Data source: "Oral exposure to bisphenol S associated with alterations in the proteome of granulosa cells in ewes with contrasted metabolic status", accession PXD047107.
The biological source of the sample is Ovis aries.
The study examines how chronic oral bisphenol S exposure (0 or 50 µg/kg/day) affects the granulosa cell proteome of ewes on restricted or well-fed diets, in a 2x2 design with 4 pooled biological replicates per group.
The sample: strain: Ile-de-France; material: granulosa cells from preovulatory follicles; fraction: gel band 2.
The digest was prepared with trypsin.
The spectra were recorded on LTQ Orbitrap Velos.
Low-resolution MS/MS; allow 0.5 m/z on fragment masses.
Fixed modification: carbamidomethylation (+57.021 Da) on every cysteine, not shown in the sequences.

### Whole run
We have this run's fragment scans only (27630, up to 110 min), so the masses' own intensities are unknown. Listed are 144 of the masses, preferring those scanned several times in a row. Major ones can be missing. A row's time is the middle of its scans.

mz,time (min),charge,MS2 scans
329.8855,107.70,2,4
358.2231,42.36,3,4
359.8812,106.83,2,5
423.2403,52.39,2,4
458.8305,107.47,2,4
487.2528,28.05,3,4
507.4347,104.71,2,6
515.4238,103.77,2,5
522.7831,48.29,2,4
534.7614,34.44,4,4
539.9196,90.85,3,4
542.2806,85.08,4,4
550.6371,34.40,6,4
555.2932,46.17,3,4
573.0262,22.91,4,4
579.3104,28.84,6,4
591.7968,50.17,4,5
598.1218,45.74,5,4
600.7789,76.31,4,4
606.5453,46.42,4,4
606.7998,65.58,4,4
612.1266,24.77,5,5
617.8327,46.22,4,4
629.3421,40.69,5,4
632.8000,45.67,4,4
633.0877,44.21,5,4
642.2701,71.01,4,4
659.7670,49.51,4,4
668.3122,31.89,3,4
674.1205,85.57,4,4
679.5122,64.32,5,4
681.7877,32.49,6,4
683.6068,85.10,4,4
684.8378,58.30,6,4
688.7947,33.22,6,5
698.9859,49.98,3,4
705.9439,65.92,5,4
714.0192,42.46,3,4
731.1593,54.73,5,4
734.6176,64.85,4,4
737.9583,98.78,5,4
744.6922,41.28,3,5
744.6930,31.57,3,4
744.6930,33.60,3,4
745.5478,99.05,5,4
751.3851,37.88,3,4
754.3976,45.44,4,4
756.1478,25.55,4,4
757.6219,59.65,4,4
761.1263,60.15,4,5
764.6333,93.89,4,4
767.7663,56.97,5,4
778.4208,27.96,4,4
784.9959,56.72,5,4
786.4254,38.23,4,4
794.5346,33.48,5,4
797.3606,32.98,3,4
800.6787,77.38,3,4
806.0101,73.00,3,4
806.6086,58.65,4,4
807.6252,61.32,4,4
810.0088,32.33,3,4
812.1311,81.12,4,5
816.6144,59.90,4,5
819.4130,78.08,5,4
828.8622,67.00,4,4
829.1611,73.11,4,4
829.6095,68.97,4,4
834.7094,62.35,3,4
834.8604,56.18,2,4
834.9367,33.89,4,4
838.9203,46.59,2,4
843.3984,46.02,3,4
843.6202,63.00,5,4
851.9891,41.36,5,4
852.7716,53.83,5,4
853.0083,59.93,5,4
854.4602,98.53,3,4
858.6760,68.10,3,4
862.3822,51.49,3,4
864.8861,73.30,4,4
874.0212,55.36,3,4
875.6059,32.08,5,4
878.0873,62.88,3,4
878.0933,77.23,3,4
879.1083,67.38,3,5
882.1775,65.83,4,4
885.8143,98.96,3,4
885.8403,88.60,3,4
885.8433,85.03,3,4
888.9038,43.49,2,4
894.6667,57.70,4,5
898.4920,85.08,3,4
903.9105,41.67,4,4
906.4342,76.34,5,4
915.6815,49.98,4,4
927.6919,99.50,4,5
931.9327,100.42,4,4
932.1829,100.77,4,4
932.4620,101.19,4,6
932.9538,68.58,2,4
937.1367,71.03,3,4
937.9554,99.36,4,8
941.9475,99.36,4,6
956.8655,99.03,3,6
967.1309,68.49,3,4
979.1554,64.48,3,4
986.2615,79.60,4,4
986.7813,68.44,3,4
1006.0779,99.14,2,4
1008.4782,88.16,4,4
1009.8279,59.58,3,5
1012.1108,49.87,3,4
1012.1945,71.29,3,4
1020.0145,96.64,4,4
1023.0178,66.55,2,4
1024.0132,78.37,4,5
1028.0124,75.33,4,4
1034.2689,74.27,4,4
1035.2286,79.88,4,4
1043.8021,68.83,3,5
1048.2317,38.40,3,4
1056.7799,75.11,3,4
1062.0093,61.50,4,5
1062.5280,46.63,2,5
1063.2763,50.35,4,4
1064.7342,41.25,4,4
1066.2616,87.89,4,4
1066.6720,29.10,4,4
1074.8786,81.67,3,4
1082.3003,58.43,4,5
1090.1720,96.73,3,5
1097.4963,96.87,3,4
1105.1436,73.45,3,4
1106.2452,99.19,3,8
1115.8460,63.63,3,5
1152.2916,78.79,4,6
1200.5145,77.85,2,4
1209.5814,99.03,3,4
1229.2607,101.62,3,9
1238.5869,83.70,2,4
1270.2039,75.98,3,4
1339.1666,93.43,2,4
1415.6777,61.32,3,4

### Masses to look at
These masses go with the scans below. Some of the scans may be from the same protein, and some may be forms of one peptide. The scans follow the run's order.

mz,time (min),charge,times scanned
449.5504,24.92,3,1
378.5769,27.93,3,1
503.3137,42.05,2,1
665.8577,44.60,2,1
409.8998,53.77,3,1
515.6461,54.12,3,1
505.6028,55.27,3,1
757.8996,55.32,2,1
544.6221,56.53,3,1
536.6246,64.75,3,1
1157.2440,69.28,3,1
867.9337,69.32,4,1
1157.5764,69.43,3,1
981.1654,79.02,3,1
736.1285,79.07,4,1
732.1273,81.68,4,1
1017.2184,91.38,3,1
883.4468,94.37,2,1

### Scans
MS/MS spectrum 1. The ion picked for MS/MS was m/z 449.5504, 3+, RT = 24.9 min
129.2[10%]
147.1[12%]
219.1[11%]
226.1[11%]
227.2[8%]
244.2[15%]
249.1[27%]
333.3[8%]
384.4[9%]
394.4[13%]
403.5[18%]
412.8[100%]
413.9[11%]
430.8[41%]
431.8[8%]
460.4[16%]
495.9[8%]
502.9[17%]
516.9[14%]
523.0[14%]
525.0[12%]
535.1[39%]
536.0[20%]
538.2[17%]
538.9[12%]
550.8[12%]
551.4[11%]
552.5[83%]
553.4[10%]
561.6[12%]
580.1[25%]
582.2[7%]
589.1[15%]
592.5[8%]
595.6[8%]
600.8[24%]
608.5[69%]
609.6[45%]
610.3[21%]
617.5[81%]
Assigned peaks:
147.1 y1
226.1 y2-H2O
244.2 y2
384.4 y8²⁺
460.4 b9²⁺
516.9 b10²⁺
552.5 b11²⁺
580.1 b5
589.1 y11²⁺
600.8 b12²⁺
617.5 y12²⁺
ID: LGNQEPGGQIAPK with a calcium ion in place of two protons (+37.947 Da) (unlocalised)
Assignment confidence: 0.90
Also possible: n/a
Source protein: Serpin family F member 2 (SERPINF2, A0AC11CEI1)

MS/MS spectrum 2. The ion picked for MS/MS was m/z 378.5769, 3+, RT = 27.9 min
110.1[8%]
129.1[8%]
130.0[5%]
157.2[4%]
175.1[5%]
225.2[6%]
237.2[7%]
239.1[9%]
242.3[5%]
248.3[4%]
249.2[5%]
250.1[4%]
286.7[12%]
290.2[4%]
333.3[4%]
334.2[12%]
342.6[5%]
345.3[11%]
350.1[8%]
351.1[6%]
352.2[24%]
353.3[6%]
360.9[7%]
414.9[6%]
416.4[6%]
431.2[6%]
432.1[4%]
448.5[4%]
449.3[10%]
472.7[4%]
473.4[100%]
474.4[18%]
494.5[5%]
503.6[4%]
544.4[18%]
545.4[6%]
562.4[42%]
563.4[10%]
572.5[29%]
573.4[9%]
Assigned peaks:
129.1 y1-H2O
225.2 b4²⁺
237.2 y4²⁺
239.1 b2
286.7 y5²⁺
334.2 b3-H2O
352.2 b3
353.3 b3 iso1
448.5 y8²⁺
449.3 b4
473.4 y4
474.4 y4 iso1
494.5 b9²⁺
544.4 b5-H2O
545.4 b5-H2O iso1
562.4 b5
563.4 b5 iso1
572.5 y5
573.4 y5 iso1
ID: HTLPLVGLRK
Assignment confidence: 0.99
Also possible: n/a
Source protein: Protein disulfide-isomerase A4 (JEQ12_015860, A0A6P7E144)

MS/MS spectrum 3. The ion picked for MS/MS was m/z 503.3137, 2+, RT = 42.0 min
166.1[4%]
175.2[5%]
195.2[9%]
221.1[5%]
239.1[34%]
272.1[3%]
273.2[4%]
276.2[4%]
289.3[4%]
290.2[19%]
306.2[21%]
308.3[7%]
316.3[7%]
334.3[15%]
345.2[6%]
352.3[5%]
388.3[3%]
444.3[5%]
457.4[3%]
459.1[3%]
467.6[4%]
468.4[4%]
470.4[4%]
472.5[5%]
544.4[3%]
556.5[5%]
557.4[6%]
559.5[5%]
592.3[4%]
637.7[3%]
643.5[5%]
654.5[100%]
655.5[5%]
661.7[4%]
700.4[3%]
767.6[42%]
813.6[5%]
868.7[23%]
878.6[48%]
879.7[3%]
Relative to scan 2, this peptide measures about 128.10 Da lighter. The peaks in common include that scan's b2 and b3. Shifted by that mass: scan 2's y4 to 345.2 (y3 here), y5 to 444.3 (y4 here).
Assigned peaks:
175.2 y1
221.1 b2-H2O
239.1 b2
334.3 b3-H2O
345.2 y3
352.3 b3
444.3 y4
544.4 b5-H2O
557.4 y5
643.5 b6-H2O
654.5 y6
655.5 y6 iso1
700.4 b7-H2O
767.6 y7
813.6 b8-H2O
868.7 y8
ID: HTLPLVGLR
Assignment confidence: 0.99
Also possible: n/a
Source protein: Protein disulfide-isomerase A4 (JEQ12_015860, A0A6P7E144)

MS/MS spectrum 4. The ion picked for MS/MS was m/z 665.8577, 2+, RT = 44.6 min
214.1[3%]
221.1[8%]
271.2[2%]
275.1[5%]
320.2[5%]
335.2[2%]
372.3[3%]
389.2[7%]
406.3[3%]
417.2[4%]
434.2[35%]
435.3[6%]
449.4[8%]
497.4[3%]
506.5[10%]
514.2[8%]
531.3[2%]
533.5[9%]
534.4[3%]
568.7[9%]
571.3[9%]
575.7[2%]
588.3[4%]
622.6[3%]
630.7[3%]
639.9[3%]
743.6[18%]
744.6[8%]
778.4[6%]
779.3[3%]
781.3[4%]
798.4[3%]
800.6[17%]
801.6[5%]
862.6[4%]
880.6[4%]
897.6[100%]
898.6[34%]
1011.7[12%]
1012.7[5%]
Assigned peaks:
221.1 b2
320.2 b3
372.3 y7²⁺
406.3 a4
434.2 y4 or b4
449.4 y9²⁺
506.5 y10²⁺
514.2 b5-NH3
531.3 b5
533.5 y5
534.4 y5 iso1
571.3 b6-NH3
588.3 b6
743.6 y7
744.6 y7 iso1
781.3 b8-NH3
798.4 b8
800.6 y8
801.6 y8 iso1
897.6 y9
898.6 y9 iso1
1011.7 y10
1012.7 y10 iso1
ID: YGVNPGPIVGTTR
Assignment confidence: 0.99
Also possible: n/a
Source protein: Uncharacterized protein (JEQ12_014698, A0A6P7DX79)

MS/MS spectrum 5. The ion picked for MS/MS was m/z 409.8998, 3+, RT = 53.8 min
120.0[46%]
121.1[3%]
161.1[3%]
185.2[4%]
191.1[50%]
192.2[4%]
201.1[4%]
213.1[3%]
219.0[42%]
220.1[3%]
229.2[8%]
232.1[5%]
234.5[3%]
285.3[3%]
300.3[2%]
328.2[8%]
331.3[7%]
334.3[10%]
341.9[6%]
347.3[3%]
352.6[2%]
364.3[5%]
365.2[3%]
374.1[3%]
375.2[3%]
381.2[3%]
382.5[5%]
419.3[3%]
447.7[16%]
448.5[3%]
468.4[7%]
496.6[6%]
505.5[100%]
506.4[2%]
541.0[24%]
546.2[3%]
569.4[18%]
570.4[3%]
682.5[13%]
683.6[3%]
Assigned peaks:
120.0 Imm-F
191.1 a2
219.0 b2
232.1 y2
285.3 y5²⁺
331.3 y3
334.3 b3
341.9 y6²⁺
447.7 y8²⁺
468.4 y4
505.5 y9²⁺
541.0 y10²⁺
569.4 y5
570.4 y5 iso1
682.5 y6
683.6 y6 iso1
ID: FADLVLTHVGR
Assignment confidence: 0.99
Also possible: n/a
Source protein: Ig-like domain-containing protein (JEQ12_005802, A0A836CZR9)

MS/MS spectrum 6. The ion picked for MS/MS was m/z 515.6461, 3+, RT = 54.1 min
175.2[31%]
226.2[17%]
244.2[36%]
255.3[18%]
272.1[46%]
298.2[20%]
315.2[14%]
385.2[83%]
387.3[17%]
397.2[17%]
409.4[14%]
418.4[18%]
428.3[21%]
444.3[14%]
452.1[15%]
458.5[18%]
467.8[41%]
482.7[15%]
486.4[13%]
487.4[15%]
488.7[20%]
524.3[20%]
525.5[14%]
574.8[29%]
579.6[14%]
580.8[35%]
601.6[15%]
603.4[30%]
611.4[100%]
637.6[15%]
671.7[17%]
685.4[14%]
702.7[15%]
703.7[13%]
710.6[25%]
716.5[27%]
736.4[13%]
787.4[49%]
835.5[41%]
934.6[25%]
Assigned peaks:
175.2 y1
255.3 y2-NH3
272.1 y2
385.2 y3
409.4 b9-H2O²⁺
418.4 b9²⁺
467.8 b10²⁺
524.3 b11²⁺
580.8 b12²⁺
611.4 y5
637.6 b13²⁺
710.6 y6
736.4 b8
835.5 b9
934.6 b10
ID: ALHQSAGAVVIILPR
Assignment confidence: 0.99
Also possible: n/a
Source protein: Nicalin (NCLN, A0AC11E7Z1)

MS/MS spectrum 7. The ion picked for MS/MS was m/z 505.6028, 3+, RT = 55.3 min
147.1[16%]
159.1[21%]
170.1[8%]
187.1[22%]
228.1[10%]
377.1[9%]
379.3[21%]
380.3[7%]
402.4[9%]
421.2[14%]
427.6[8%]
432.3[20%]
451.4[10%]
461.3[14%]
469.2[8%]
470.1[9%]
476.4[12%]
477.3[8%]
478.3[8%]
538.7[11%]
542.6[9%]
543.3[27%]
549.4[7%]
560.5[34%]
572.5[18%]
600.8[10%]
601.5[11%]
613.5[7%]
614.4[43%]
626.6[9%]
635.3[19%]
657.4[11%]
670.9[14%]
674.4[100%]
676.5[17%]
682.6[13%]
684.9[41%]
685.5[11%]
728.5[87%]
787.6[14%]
Assigned peaks:
147.1 y1
159.1 Imm-W
421.2 b8²⁺
432.3 y3
451.4 y7²⁺
469.2 b9-H2O²⁺
542.6 b10²⁺
543.3 b5 or y9²⁺
560.5 y4
600.8 y10²⁺
614.4 b6
626.6 b11-H2O²⁺
635.3 b11²⁺
674.4 y5
684.9 b12²⁺
728.5 b7
787.6 y6
ID: KGEDLANINQWVK
Assignment confidence: 0.99
Also possible: n/a
Source protein: Serpin family F member 2 (SERPINF2, A0AC11CEI1)

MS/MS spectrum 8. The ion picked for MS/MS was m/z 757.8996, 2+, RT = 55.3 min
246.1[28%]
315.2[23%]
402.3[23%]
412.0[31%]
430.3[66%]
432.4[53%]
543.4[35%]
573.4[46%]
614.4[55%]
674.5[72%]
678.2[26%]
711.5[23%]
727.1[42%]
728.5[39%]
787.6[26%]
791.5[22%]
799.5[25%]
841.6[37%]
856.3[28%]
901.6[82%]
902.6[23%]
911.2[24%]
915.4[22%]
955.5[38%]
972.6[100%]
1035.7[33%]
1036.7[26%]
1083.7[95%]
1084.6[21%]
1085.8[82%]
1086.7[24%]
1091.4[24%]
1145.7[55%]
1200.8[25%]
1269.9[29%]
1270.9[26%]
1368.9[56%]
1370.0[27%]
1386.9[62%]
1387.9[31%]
The same neutral mass as scan 7, at another charge and at about the same time. Shared peaks include scan 7's b6, b7, y3, y5 and y6.
Assigned peaks:
246.1 y2
315.2 b3
402.3 a4
430.3 b4
432.4 y3
543.4 b5
614.4 b6
674.5 y5
711.5 b7-NH3
728.5 b7
787.6 y6
841.6 b8
901.6 y7
902.6 y7 iso1
955.5 b9
972.6 y8
1083.7 b10
1084.6 b10 iso1
1085.8 y9
1086.7 y9 iso1
1200.8 y10
1269.9 b11
1270.9 b11 iso1
1368.9 b12
1370.0 b12 iso1
1386.9 y12
1387.9 y12 iso1
ID: KGEDLANINQWVK
Assignment confidence: 0.99
Also possible: n/a
Source protein: Serpin family F member 2 (SERPINF2, A0AC11CEI1)

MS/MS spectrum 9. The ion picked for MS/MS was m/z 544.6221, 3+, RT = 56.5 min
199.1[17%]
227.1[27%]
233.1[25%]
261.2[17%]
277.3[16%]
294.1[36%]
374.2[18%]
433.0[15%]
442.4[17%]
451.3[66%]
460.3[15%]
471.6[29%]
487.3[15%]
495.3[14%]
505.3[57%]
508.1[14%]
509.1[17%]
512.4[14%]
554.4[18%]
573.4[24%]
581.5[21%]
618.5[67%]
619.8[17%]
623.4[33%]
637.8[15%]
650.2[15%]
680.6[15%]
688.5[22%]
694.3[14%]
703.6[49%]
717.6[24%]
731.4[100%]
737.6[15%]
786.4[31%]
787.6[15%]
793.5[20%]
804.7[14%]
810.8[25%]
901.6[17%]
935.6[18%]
Assigned peaks:
199.1 a2
227.1 b2
374.2 b3
442.4 y8-H2O²⁺
451.3 y8²⁺
487.3 b4
505.3 y4
509.1 y9²⁺
512.4 y13³⁺
573.4 y10²⁺
618.5 y5
703.6 y12²⁺
717.6 y6
731.4 b6
804.7 y7
901.6 y8
ID: PEFLEDPSVLTKEK
Assignment confidence: 0.99
Also possible: n/a
Source protein: Uncharacterized protein (JEQ12_014698, A0A6P7DX79)

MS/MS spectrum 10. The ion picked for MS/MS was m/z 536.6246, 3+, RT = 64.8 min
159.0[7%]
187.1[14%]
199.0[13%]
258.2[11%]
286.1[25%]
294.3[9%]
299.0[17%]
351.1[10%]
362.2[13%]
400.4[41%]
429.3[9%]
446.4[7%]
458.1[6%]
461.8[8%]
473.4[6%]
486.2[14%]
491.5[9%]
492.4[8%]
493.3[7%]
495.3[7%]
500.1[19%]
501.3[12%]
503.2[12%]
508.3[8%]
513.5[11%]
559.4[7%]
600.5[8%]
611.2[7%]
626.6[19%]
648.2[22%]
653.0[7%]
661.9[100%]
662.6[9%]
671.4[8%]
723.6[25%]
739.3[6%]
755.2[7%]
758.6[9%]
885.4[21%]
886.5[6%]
Assigned peaks:
187.1 y2-NH3
258.2 a2
286.1 b2
400.4 y4
513.5 y5
626.6 y6
653.0 y12-H2O²⁺
661.9 y12²⁺
723.6 y7
755.2 y13²⁺
885.4 b7
ID: VWPHSDYPLIPVGK
Assignment confidence: 0.99
Also possible: n/a
Source protein: Catalase (CAT, A0AC11BJQ6)

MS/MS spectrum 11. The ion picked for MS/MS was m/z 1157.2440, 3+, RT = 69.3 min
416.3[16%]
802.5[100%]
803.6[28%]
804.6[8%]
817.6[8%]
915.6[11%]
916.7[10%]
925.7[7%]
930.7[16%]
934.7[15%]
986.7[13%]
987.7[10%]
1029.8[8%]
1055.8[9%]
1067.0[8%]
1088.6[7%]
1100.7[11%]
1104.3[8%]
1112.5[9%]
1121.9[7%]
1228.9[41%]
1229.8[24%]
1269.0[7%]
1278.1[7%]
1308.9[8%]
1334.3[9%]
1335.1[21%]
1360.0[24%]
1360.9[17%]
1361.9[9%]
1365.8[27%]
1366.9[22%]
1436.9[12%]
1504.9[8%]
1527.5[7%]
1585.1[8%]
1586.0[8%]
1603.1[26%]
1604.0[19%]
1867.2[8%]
Assigned peaks:
416.3 y3
802.5 y7
803.6 y7 iso1
817.6 b7
915.6 y8
930.7 b8
986.7 y9
987.7 y9 iso1
1029.8 b9
1055.8 y20²⁺
1100.7 y10
1104.3 y21-H2O²⁺
1228.9 y12
1229.8 y12 iso1
1269.0 b24-H2O²⁺
1278.1 b24²⁺
1334.3 b25²⁺
1360.0 b12
1360.9 b12 iso1
1365.8 y13
1366.9 y13 iso1
1436.9 y14
1585.1 b15-H2O
1586.0 b15-NH3
1603.1 b15
1604.0 b15 iso1
1867.2 y17
ID: YSFKGPHLVQSDGSVPFWAHAGNAIPSSDQIR at M+1
Assignment confidence: 0.85
Also possible: n/a
Source protein: Lectin, mannose binding 1 (LMAN1, A0AC11CP12)

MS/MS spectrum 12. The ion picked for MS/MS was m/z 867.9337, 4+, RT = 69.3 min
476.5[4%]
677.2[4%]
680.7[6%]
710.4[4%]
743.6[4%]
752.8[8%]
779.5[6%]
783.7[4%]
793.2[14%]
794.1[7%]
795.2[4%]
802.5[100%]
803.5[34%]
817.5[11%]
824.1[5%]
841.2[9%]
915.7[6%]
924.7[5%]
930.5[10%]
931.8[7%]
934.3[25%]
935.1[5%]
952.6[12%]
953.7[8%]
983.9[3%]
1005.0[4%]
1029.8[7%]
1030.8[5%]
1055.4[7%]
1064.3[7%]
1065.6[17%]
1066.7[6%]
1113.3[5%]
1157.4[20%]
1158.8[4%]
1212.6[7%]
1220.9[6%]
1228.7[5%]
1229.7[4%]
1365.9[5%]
Assigned peaks:
793.2 b15-H2O²⁺
802.5 y7
803.5 y7 iso1
817.5 b7
841.2 y24-H2O³⁺ or b16-H2O²⁺
930.5 b8
934.3 y17²⁺
1029.8 b9
1030.8 b9 iso1
1113.3 y21²⁺
1220.9 y23²⁺
1228.7 y12
1229.7 y12 iso1
1365.9 y13
ID: YSFKGPHLVQSDGSVPFWAHAGNAIPSSDQIR
Assignment confidence: 0.90
Also possible: n/a
Source protein: Lectin, mannose binding 1 (LMAN1, A0AC11CP12)

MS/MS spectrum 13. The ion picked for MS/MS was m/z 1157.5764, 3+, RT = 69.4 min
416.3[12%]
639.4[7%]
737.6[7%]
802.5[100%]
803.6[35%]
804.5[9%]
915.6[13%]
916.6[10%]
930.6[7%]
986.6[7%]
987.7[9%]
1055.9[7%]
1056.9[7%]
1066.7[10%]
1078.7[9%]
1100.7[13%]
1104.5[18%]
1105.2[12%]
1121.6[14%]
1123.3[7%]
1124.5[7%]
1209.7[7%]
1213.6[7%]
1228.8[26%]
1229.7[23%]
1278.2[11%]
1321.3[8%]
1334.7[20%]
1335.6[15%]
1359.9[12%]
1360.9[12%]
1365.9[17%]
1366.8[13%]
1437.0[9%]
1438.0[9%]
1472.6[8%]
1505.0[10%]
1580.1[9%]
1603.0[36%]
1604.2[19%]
Assigned peaks:
416.3 y3
802.5 y7
803.6 y7 iso1
915.6 y8
930.6 b8
986.6 y9
1229.7 y12
1278.2 b24²⁺
1334.7 b25²⁺
1359.9 b12
1360.9 b12 iso1
1366.8 y13
1603.0 b15
1604.2 b15 iso1
ID: YSFKGPHLVQSDGSVPFWAHAGN[+0.9840]AIPSSDQIR at M+1
Assignment confidence: 0.40
Also possible: YSFKGPHLVQ[+0.9840]SDGSVPFWAHAGNAIPSSDQIR at M+1 (prob. 0.35); YSFKGPHLVQSDGSVPFWAHAGNAIPSSDQIR at M+2 (prob. 0.15)
Deamidation and a 13C precursor both add about 1 Da.
Source protein: Lectin, mannose binding 1 (LMAN1, A0AC11CP12)

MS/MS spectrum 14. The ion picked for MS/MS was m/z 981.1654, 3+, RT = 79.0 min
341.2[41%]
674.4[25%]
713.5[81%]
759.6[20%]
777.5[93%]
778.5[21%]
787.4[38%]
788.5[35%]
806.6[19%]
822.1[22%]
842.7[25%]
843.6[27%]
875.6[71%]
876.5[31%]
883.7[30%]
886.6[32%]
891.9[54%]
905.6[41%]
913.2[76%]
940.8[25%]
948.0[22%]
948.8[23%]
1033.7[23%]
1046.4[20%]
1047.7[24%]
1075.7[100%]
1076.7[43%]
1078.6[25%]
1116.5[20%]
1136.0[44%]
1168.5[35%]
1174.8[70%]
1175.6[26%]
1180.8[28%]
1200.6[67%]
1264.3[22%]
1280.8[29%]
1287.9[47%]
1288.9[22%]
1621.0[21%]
Assigned peaks:
341.2 y6²⁺
759.6 y7-H2O or a7
777.5 y7
778.5 y7 iso1
787.4 b7
883.7 y16²⁺
905.6 y8
913.2 y24³⁺
948.0 y17²⁺
1033.7 y10
1047.7 b9
1136.0 y20²⁺
1180.8 y11
1200.6 y21²⁺
1264.3 y22²⁺
1621.0 y15-NH3 or a14
ID: GFPIKEDFLEQSEQLFGAKPM[+15.9949]SLTGR
Assignment confidence: 0.90
Also possible: n/a
Source protein: Serpin family F member 2 (SERPINF2, A0AC11CEI1)

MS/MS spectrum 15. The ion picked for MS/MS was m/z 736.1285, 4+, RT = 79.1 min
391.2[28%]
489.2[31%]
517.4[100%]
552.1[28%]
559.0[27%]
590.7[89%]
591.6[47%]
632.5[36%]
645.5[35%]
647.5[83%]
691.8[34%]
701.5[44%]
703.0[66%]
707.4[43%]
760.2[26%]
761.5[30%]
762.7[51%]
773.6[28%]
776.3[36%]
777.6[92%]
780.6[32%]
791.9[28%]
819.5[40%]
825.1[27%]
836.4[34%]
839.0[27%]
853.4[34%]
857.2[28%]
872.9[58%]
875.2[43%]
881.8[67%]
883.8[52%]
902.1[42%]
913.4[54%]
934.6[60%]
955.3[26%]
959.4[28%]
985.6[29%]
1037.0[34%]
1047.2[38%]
Same neutral mass as scan 14, at another charge and at about the same time. The peaks in common include that scan's y7, y16²⁺ and y24³⁺.
Assigned peaks:
632.5 y17³⁺
776.3 y14²⁺
777.6 y7
819.5 y15²⁺
825.1 b14²⁺
881.8 b15²⁺
883.8 y16²⁺
913.4 y24³⁺
934.6 b8
955.3 b16²⁺
ID: GFPIKEDFLEQSEQLFGAKPM[+15.9949]SLTGR
Assignment confidence: 0.90
Also possible: n/a
Source protein: Serpin family F member 2 (SERPINF2, A0AC11CEI1)

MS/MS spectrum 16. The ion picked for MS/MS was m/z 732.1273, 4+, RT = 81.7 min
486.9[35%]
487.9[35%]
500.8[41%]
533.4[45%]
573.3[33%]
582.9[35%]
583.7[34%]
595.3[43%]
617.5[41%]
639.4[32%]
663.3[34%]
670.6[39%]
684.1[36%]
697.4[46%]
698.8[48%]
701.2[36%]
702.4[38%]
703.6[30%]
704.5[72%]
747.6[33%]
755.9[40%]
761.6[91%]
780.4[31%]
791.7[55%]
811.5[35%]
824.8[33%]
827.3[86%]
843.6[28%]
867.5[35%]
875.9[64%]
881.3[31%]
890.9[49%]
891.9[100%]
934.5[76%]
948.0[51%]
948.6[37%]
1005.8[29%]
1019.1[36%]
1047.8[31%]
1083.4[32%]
Compared with scan 15, this peptide measures about 16.00 Da lighter. The peaks in common include scan 15's b8. Moved by the same mass, divided by the ion's charge: that scan's y7 to 761.6, y15²⁺ to 811.5.
Assigned peaks:
533.4 y5
703.6 y13²⁺
761.6 y7
811.5 y15²⁺
875.9 y16²⁺ or y23³⁺
934.5 b8
1019.1 b18²⁺
1083.4 b19²⁺
ID: GFPIKEDFLEQSEQLFGAKPMSLTGR
Assignment confidence: 0.90
Also possible: n/a
Source protein: Serpin family F member 2 (SERPINF2, A0AC11CEI1)

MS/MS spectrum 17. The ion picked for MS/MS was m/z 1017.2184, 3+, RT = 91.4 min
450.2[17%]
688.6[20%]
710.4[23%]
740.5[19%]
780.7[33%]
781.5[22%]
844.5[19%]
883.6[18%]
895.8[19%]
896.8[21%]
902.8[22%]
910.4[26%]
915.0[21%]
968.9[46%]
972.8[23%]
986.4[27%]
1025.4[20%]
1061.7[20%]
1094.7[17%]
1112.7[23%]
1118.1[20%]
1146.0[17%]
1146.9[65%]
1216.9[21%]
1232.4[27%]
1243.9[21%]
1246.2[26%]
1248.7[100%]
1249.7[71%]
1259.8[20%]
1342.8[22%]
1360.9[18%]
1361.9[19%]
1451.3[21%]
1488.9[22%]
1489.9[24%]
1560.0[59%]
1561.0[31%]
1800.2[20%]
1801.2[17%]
Assigned peaks:
450.2 y4
710.4 y6
740.5 b7-NH3
780.7 y14²⁺
781.5 y7
910.4 y8
968.9 y17²⁺
1025.4 y18²⁺
1094.7 b11-H2O
1112.7 b11
1118.1 y20²⁺
1146.0 y21²⁺
1246.2 y23²⁺
1248.7 y11
1249.7 y11 iso1
1259.8 b12
1342.8 b13-H2O
1360.9 b13
1361.9 y12
1488.9 b14
1489.9 b14 iso1
1560.0 y14
1561.0 y14 iso1
ID: DSLQLSLGNALFTKPTLPIQEAFLGAM[+15.9949]R at M+2
Assignment confidence: 0.98
Also possible: n/a
Source protein: Serpin domain-containing protein (JEQ12_008021, A0A6P3EIG5)

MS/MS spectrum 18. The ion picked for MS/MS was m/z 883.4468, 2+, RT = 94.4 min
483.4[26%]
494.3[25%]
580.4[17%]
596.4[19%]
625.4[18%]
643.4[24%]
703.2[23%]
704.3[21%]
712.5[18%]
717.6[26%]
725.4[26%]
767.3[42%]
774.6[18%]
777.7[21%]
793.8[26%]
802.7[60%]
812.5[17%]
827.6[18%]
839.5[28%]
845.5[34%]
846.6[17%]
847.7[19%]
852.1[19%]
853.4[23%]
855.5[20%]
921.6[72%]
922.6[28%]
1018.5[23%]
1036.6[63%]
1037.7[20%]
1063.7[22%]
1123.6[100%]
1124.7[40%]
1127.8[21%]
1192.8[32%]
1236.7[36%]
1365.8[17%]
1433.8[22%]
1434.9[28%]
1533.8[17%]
Assigned peaks: none made
ID: no peptide assigned

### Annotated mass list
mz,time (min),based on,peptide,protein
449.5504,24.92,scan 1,LGNQEPGGQIAPK with a calcium ion in place of two protons (+37.947 Da) (unlocalised),SERPINF2
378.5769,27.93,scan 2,HTLPLVGLRK,Protein disulfide-isomerase A4 (A0A6P7E144)
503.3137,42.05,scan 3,HTLPLVGLR,Protein disulfide-isomerase A4 (A0A6P7E144)
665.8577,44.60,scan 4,YGVNPGPIVGTTR,Uncharacterized protein (A0A6P7DX79)
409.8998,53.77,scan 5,FADLVLTHVGR,Ig-like domain-containing protein (A0A836CZR9)
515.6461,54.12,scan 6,ALHQSAGAVVIILPR,NCLN
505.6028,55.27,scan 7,KGEDLANINQWVK,SERPINF2
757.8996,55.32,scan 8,KGEDLANINQWVK,SERPINF2
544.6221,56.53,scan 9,PEFLEDPSVLTKEK,Uncharacterized protein (A0A6P7DX79)
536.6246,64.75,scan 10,VWPHSDYPLIPVGK,CAT
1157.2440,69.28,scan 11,YSFKGPHLVQSDGSVPFWAHAGNAIPSSDQIR at M+1,LMAN1
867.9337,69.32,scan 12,YSFKGPHLVQSDGSVPFWAHAGNAIPSSDQIR,LMAN1
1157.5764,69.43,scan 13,YSFKGPHLVQSDGSVPFWAHAGN[+0.9840]AIPSSDQIR at M+1 (uncertain),LMAN1
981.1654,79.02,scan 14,GFPIKEDFLEQSEQLFGAKPM[+15.9949]SLTGR,SERPINF2
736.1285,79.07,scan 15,GFPIKEDFLEQSEQLFGAKPM[+15.9949]SLTGR,SERPINF2
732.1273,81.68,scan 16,GFPIKEDFLEQSEQLFGAKPMSLTGR,SERPINF2
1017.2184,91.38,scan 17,DSLQLSLGNALFTKPTLPIQEAFLGAM[+15.9949]R at M+2,Serpin domain-containing protein (A0A6P3EIG5)
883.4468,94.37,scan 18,not assigned,-

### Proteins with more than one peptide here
- Scans 1, 7, 8, 14, 15 and 16: 3 peptides of Serpin family F member 2 (SERPINF2, A0AC11CEI1). These scans cover residues 116-128 and 235-273 of its 554 residues.
- Scans 2 and 3: 2 peptides of Protein disulfide-isomerase A4 (JEQ12_015860, A0A6P7E144). These scans cover residues 392-401 of its 644 residues.
- Scans 4 and 9: 2 peptides of Uncharacterized protein (JEQ12_014698, A0A6P7DX79). These scans cover residues 2-15 and 127-139 of its 454 residues.